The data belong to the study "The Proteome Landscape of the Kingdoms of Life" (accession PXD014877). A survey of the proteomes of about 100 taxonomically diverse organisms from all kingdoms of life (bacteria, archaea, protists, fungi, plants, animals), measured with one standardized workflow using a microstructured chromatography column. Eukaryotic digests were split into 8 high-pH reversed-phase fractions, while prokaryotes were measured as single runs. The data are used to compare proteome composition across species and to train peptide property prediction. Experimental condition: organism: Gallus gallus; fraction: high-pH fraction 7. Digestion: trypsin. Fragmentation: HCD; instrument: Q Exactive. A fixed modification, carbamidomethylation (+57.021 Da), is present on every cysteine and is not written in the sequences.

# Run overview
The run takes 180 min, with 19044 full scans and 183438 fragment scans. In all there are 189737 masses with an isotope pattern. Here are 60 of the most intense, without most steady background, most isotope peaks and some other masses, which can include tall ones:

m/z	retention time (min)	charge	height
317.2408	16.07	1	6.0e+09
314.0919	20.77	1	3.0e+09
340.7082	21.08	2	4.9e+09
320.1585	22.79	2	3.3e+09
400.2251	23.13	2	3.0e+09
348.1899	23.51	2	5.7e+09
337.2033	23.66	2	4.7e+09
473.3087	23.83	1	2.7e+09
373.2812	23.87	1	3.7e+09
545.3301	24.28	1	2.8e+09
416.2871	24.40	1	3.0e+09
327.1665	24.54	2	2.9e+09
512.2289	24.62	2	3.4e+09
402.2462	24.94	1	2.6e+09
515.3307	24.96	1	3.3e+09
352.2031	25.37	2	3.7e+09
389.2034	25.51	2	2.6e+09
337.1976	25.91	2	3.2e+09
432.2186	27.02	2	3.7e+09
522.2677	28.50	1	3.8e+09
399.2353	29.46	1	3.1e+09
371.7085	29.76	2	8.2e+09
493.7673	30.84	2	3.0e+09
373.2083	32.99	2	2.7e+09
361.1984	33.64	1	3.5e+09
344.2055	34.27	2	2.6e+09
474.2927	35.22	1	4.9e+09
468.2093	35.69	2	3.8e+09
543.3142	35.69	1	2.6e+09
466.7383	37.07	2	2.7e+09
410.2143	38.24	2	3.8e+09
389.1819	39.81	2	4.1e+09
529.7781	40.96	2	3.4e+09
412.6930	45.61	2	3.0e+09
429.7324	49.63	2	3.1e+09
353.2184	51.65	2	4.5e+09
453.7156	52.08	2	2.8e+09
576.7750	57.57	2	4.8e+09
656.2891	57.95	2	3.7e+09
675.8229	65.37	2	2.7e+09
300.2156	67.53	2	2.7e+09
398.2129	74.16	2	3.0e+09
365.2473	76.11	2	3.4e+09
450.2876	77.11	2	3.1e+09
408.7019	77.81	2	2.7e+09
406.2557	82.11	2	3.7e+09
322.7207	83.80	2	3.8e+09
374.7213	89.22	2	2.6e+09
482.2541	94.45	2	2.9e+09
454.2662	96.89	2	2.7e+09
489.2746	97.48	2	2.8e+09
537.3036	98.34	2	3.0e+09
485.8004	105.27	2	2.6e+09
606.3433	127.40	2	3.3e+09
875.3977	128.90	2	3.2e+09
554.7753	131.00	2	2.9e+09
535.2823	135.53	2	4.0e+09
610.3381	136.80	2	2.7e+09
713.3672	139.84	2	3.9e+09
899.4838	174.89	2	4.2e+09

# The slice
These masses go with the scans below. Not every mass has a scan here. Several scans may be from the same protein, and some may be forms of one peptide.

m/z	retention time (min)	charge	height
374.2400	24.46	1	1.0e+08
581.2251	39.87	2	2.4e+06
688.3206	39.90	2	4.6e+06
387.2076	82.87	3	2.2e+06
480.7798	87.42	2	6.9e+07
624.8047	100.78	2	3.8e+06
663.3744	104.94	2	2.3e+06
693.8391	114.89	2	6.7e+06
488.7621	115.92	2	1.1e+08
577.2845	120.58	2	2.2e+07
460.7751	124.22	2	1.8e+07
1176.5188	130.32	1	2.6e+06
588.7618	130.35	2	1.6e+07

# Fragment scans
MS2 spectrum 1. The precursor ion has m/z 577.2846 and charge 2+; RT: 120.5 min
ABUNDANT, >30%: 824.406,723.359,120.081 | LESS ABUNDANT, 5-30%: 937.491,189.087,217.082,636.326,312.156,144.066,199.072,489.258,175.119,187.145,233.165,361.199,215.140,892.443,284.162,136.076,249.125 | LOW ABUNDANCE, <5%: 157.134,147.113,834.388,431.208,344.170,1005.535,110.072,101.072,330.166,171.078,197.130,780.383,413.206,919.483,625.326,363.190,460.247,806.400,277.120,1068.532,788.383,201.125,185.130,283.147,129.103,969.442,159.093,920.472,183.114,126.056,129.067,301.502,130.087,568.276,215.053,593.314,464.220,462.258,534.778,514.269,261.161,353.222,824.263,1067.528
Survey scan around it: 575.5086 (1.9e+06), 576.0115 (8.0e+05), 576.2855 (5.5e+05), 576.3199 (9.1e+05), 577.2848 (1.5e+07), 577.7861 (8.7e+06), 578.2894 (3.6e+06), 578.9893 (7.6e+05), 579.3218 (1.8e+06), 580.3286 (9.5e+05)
Fragment matches:
m/z 824.406: y6
m/z 723.359: y5
m/z 120.081: immonium F
m/z 937.491: y7
m/z 189.087: a2
m/z 217.082: b2
m/z 636.326: y4
m/z 312.156: b3-H2O
m/z 199.072: b2-H2O
m/z 489.258: y3
m/z 175.119: y1
m/z 187.145: int. TL-CO
m/z 361.199: y2
m/z 215.140: int. TL
m/z 344.170: y2-NH3
m/z 101.072: immonium Q
m/z 330.166: b3
m/z 197.130: int. TL-H2O
m/z 413.206: b4-H2O
m/z 919.483: y7-H2O
m/z 460.247: y7-H2O(2+)
m/z 806.400: y6-H2O
m/z 159.093: immonium W
m/z 920.472: y7-NH3
m/z 568.276: parent-H2O(2+)
Sequence: DTLTSFQWR
Probability correct: 0.99

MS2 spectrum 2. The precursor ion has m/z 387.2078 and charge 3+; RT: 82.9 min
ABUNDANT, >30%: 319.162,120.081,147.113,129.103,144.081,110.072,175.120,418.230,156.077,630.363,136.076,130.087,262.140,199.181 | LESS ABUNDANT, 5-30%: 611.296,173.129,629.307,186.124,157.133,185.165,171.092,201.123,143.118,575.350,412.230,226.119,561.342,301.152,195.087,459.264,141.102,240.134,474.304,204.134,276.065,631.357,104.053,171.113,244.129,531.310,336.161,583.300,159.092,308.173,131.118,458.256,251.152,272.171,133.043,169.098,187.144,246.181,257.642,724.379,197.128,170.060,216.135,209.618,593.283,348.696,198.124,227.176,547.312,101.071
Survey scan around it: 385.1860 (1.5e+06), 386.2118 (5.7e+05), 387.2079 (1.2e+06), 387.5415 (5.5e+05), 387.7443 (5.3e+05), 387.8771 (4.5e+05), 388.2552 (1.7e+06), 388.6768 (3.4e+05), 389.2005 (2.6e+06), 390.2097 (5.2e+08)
Fragment matches:
m/z 319.162: y3
m/z 120.081: immonium F
m/z 147.113: y1
m/z 129.103: y1-H2O
m/z 110.072: immonium H
m/z 418.230: y4
m/z 130.087: y1-NH3
m/z 262.140: y2
m/z 611.296: b6-H2O
m/z 173.129: int. SL-CO
m/z 629.307: b6
m/z 201.123: int. SL
m/z 143.118: a2
m/z 412.230: b8-H2O(2+)
m/z 301.152: y3-H2O
m/z 195.087: int. GH
m/z 171.113: b2
m/z 244.129: y2-H2O
m/z 531.310: y5
m/z 308.173: b3
m/z 724.379: b7-H2O
m/z 209.618: y4(2+)
Sequence: LGHSFSLVGN(deam)K
Probability correct: 0.98

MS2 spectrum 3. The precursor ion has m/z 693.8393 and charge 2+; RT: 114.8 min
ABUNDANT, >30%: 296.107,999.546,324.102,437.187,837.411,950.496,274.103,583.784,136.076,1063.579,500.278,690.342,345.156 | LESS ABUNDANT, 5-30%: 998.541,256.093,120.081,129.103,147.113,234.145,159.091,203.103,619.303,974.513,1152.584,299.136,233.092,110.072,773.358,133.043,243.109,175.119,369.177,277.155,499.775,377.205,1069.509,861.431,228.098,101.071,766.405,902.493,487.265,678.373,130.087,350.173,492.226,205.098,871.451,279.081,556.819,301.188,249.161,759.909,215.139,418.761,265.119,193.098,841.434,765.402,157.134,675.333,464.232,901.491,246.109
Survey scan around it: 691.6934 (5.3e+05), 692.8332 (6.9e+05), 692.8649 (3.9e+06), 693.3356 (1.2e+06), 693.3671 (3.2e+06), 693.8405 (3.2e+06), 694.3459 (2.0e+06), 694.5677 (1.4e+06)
Fragment matches:
m/z 296.107: a2
m/z 324.102: b2
m/z 437.187: b3
m/z 837.411: y7
m/z 950.496: y8
m/z 136.076: immonium Y
m/z 1063.579: y9
m/z 690.342: y6
m/z 120.081: immonium F
m/z 129.103: y1-H2O
m/z 147.113: y1
m/z 619.303: y5
m/z 133.043: a1
m/z 243.109: int. NQ
m/z 277.155: int. YL
m/z 377.205: y3
m/z 101.071: immonium Q
m/z 130.087: y1-NH3
m/z 249.161: int. YL-CO
Sequence: CYLLFANQTEK
Probability correct: 0.99

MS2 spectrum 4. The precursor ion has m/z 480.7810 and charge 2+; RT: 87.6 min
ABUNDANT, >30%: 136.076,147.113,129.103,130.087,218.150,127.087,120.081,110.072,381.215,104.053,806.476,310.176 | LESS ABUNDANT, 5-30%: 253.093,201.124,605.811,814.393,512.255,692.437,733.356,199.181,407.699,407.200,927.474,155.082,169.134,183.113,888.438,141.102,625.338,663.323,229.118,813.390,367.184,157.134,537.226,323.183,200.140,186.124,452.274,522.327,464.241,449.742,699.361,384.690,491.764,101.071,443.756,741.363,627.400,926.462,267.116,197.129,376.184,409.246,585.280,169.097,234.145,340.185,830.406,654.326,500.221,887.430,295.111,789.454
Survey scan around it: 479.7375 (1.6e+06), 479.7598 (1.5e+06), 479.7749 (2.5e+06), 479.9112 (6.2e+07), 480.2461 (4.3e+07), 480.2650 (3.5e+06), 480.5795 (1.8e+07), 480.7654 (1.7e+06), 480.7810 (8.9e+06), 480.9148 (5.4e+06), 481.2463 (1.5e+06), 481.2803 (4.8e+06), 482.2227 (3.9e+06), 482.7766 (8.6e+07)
Fragment matches:
m/z 136.076: immonium Y
m/z 147.113: y1
m/z 129.103: y1-H2O
m/z 130.087: y1-NH3
m/z 127.087: a2
m/z 806.476: y7
m/z 310.176: y2
m/z 692.437: y6
m/z 155.082: b2
m/z 452.274: y8(2+)
m/z 522.327: y4
m/z 443.756: y8-NH3(2+)
m/z 409.246: y3
m/z 789.454: y7-NH3
Sequence: GPNGLLVYK
Probability correct: 0.99

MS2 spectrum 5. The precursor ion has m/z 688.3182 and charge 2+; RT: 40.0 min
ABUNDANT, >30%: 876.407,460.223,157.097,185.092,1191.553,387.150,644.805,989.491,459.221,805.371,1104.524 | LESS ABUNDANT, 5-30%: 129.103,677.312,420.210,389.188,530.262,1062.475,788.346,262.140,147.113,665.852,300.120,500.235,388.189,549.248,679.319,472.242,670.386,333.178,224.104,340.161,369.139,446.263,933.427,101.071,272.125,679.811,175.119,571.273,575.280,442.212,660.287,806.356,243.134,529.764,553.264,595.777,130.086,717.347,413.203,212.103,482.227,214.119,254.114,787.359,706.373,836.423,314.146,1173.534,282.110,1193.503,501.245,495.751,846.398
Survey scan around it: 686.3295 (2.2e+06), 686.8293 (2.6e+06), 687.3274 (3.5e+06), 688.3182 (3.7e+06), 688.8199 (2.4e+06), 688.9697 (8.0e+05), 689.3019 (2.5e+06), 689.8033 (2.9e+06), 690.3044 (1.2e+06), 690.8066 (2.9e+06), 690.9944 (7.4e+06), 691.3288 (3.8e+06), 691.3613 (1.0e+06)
Fragment matches:
m/z 876.407: y8
m/z 157.097: a2
m/z 185.092: b2
m/z 1191.553: y11
m/z 387.150: b4
m/z 644.805: y12(2+)
m/z 989.491: y9
m/z 805.371: y7
m/z 1104.524: y10
m/z 129.103: y1-H2O
m/z 677.312: y6
m/z 420.210: y4
m/z 788.346: y7-NH3
m/z 262.140: y2
m/z 147.113: y1
m/z 300.120: int. PSD
m/z 500.235: b5
m/z 549.248: y5
m/z 679.319: parent-H2O(2+)
m/z 472.242: a5
m/z 369.139: b4-H2O
m/z 101.071: immonium Q
m/z 272.125: b3
m/z 679.811: parent-NH3(2+)
m/z 571.273: b6
m/z 660.287: y6-NH3
m/z 553.264: b6-H2O
m/z 130.086: y1-NH3
m/z 413.203: int. PSDL
m/z 482.227: b5-H2O
m/z 254.114: b3-H2O
m/z 787.359: y7-H2O
m/z 1173.534: y11-H2O
m/z 282.110: int. PSD-H2O
Sequence: SPSDLAQQEGTDK
Probability correct: 0.99

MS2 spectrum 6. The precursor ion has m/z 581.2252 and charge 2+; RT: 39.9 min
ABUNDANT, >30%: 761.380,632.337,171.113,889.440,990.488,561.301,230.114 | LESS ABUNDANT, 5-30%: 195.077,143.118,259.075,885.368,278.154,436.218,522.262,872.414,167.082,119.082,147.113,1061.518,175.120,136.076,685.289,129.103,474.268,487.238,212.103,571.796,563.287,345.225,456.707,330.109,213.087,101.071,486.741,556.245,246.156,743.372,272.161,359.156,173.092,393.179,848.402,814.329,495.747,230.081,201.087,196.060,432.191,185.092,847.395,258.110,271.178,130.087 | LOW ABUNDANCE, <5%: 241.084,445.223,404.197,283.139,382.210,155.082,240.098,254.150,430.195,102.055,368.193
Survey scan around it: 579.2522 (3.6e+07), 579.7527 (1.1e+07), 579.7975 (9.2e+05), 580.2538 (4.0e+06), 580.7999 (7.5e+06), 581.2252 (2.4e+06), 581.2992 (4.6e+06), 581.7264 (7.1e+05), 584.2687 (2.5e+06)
Fragment matches:
m/z 259.075: b2-H2O
m/z 885.368: y7
m/z 278.154: y2
m/z 147.113: y1
m/z 136.076: immonium Y
m/z 685.289: y5
m/z 129.103: y1-H2O
m/z 330.109: b3-H2O
m/z 213.087: b2-CH4SO
m/z 556.245: y4
m/z 393.179: y3
m/z 814.329: y6
m/z 130.087: y1-NH3
m/z 102.055: a1
Sequence: EM(ox)AEEYDMK
Probability correct: 0.99

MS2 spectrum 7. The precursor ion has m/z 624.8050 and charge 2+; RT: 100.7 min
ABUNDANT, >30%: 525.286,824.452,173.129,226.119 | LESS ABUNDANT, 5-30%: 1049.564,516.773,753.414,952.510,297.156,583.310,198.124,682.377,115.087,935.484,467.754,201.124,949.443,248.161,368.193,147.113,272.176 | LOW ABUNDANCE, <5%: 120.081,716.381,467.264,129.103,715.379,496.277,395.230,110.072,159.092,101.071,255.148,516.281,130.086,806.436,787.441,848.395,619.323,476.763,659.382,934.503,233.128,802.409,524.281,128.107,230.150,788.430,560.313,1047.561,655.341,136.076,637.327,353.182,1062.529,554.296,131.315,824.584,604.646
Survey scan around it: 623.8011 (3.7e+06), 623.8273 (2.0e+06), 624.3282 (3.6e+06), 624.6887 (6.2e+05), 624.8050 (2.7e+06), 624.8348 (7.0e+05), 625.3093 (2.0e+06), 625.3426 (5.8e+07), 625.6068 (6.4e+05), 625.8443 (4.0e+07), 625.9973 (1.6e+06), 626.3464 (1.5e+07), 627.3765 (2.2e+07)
Fragment matches:
m/z 949.443: y8
m/z 272.176: y2
m/z 159.092: immonium W
m/z 255.148: y2-NH3
m/z 848.395: y7
m/z 1062.529: y9
Sequence: WLTTCDISPR
Probability correct: 0.55
Runners-up: FM(ox)KTAEEFTK isolated at M+1 (0.20)
More than one peptide fits the precursor and some of the fragments.

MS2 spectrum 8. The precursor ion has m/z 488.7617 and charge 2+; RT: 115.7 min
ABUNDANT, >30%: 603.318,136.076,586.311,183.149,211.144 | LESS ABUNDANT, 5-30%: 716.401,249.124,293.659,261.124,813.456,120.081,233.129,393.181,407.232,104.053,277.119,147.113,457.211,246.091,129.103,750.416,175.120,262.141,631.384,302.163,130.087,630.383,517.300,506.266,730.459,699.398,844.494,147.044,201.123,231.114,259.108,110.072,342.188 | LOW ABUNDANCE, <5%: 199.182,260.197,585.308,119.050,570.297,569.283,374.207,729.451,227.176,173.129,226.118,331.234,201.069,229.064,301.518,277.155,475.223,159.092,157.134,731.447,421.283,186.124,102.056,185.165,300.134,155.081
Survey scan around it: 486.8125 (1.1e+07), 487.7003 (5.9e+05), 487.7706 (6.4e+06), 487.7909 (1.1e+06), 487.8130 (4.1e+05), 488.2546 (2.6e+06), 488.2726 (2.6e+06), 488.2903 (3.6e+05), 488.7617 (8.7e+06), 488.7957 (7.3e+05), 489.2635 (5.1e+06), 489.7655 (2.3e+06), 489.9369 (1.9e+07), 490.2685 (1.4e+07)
Fragment matches:
m/z 603.318: y5
m/z 136.076: immonium Y
m/z 183.149: int. PL-CO
m/z 211.144: int. PL
m/z 716.401: y6
m/z 261.124: b2
m/z 813.456: y7
m/z 233.129: a2
m/z 393.181: y3
m/z 407.232: y7(2+)
m/z 104.053: immonium M
m/z 147.113: y1
m/z 457.211: int. PLMD
m/z 129.103: y1-H2O
m/z 262.141: y2
m/z 302.163: y5(2+)
m/z 130.087: y1-NH3
m/z 506.266: y4
m/z 342.188: int. PLM
m/z 585.308: y5-H2O
m/z 374.207: b3
m/z 421.283: int. PLPL
Sequence: YPLPLMDK
Probability correct: 0.99
Likely also present: MNVLADALK (2+), giving b2 246.091, y2 260.197, y3 331.234, y5 517.300, y6 630.383, y7 729.451

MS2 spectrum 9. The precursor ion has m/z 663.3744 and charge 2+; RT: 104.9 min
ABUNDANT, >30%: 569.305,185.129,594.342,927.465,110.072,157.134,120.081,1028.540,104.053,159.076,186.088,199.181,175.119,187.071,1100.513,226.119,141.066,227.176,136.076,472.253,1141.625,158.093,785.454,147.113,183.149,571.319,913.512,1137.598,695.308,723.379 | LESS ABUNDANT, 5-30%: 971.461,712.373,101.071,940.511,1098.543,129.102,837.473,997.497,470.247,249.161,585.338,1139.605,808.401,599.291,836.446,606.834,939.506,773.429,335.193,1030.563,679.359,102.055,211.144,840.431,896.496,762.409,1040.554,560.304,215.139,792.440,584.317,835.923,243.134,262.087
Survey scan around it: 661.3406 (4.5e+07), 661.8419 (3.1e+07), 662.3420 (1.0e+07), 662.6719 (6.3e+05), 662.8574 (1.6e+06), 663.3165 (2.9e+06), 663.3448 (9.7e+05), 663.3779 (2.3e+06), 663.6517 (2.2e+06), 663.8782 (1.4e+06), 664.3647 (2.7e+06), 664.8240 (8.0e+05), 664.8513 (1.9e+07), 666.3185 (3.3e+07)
Fragment matches:
m/z 185.129: b2
m/z 110.072: immonium H
m/z 157.134: a2
m/z 1028.540: y9
m/z 472.253: y4
m/z 1141.625: y10
m/z 785.454: y7
m/z 147.113: y1
m/z 571.319: y10(2+)
m/z 913.512: y8
m/z 101.071: immonium Q
m/z 129.102: y1-H2O
m/z 837.473: b8-NH3
m/z 585.338: y5
m/z 606.834: y11(2+)
m/z 335.193: y3
Sequence: LALDQSLLHTSK
Probability correct: 0.99

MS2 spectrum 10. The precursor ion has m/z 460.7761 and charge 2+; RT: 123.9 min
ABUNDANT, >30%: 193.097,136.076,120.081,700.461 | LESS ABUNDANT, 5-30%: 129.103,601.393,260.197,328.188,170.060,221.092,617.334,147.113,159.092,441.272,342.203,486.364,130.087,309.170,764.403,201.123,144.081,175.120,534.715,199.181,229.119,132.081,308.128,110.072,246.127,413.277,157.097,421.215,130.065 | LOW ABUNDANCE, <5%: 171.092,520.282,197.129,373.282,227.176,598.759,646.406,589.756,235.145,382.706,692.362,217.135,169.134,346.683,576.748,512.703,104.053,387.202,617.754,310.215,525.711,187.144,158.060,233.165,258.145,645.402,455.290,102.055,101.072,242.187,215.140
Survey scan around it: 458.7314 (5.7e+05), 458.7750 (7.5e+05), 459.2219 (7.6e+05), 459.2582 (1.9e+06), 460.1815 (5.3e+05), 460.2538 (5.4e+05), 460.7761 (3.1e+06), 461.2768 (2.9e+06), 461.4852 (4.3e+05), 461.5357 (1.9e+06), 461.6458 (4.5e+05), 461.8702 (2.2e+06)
Fragment matches:
m/z 193.097: a2
m/z 136.076: immonium Y
m/z 700.461: y6
m/z 129.103: y1-H2O
m/z 601.393: y5
m/z 260.197: y2
m/z 328.188: int. VDL
m/z 221.092: b2
m/z 147.113: y1
m/z 441.272: int. VDLI
m/z 342.203: int. DLI
m/z 486.364: y4
m/z 130.087: y1-NH3
m/z 201.123: int. DL-CO
m/z 199.181: int. LI-CO
m/z 229.119: int. DL
m/z 373.282: y3
m/z 227.176: int. LI
m/z 455.290: int. DLII
m/z 242.187: y2-H2O
Sequence: GYVDLIIK
Probability correct: 0.95

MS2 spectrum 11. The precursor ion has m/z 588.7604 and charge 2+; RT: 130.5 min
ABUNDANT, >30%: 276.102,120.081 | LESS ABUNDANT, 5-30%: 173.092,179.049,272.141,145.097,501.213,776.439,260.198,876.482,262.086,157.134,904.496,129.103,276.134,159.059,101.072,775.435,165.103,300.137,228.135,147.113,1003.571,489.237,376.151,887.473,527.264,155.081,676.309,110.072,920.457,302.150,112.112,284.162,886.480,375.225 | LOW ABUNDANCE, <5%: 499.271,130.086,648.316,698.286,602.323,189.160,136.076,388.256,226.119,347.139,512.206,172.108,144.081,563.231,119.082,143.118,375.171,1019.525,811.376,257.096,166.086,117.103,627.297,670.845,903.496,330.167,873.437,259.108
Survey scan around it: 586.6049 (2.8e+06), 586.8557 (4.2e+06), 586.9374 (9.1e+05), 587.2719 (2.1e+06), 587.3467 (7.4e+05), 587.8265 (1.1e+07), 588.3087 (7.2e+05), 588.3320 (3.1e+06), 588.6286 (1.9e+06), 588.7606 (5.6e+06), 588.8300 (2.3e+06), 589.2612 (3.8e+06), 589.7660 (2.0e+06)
Fragment matches:
m/z 276.102: y2
m/z 120.081: immonium F
m/z 179.049: y1
m/z 501.213: y5
m/z 262.086: b2
m/z 527.264: int. PGFPGA
m/z 676.309: b6
m/z 302.150: int. PGF
m/z 648.316: a6
m/z 226.119: int. PGA
m/z 347.139: y3
m/z 375.171: b3
Sequence: TCLPGFPGAPC
Probability correct: 0.99

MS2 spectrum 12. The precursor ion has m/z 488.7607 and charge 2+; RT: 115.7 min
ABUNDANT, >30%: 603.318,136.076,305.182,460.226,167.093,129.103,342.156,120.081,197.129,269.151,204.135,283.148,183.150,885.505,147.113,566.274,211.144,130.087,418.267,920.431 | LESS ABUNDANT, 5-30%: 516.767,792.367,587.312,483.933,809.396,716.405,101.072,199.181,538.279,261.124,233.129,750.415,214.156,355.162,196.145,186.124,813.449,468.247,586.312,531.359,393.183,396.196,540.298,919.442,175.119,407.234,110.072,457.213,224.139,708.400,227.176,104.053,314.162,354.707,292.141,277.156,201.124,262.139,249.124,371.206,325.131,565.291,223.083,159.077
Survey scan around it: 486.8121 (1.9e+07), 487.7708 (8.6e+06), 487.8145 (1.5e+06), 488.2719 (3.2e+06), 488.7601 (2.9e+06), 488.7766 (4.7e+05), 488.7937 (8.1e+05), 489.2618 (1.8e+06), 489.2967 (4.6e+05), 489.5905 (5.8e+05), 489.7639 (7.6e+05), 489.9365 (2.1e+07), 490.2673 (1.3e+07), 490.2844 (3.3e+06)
Same precursor as scan 8 and at about the same time. Recurring here: scan 8's b2, y1, y2, y3, y5, y6, y7 and y7(2+).
Fragment matches:
m/z 603.318: y5
m/z 136.076: immonium Y
m/z 129.103: y1-H2O
m/z 147.113: y1
m/z 130.087: y1-NH3
m/z 716.405: y6
m/z 261.124: b2
m/z 233.129: a2
m/z 813.449: y7
m/z 393.183: y3
m/z 407.234: y7(2+)
m/z 457.213: int. PLMD
m/z 104.053: immonium M
m/z 262.139: y2
Sequence: YPLPLMDK
Probability correct: 0.99

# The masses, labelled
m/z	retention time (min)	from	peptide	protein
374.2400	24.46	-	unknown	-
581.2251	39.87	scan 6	EM(ox)AEEYDMK	DPCD
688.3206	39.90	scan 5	SPSDLAQQEGTDK	C17ORF80
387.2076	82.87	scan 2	LGHSFSLVGN(deam)K	HCFC1
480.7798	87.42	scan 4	GPNGLLVYK	CYB5R2
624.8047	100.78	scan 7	WLTTCDISPR (uncertain)	C17ORF80, if the peptide is right
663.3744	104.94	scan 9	LALDQSLLHTSK	C17ORF80
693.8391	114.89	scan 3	CYLLFANQTEK	CYB5R2
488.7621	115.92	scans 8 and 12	YPLPLMDK	CYB5R2
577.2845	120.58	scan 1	DTLTSFQWR	DPCD
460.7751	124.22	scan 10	GYVDLIIK	CYB5R2
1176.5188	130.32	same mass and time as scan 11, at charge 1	TCLPGFPGAPC	HCFC1
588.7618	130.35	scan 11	TCLPGFPGAPC	HCFC1

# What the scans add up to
- Scans 1 and 6: 2 peptides of Protein DPCD (DPCD, A0A8V0ZAB4). These scans cover residues 93-101 and 155-163 of its 261 residues.
- Scans 2 and 11: 2 peptides of Host cell factor 1 (HCFC1, P51610, Homo sapiens). These scans cover residues 138-148 and 1885-1895 of its 2035 residues.
- Scans 3, 4, 8, 10 and 12: 4 peptides of NADH-cytochrome b5 reductase (CYB5R2, A0A8V0ZKC7). These scans cover residues 46-53, 107-114, 147-155 and 207-217 of its 304 residues.
- Scans 5 and 9: 2 peptides of ATP synthase subunit f, mitochondrial (C17ORF80, A0A8V1AD71). These scans cover residues 191-203 and 280-291 of its 437 residues. Scan 7 may belong here too.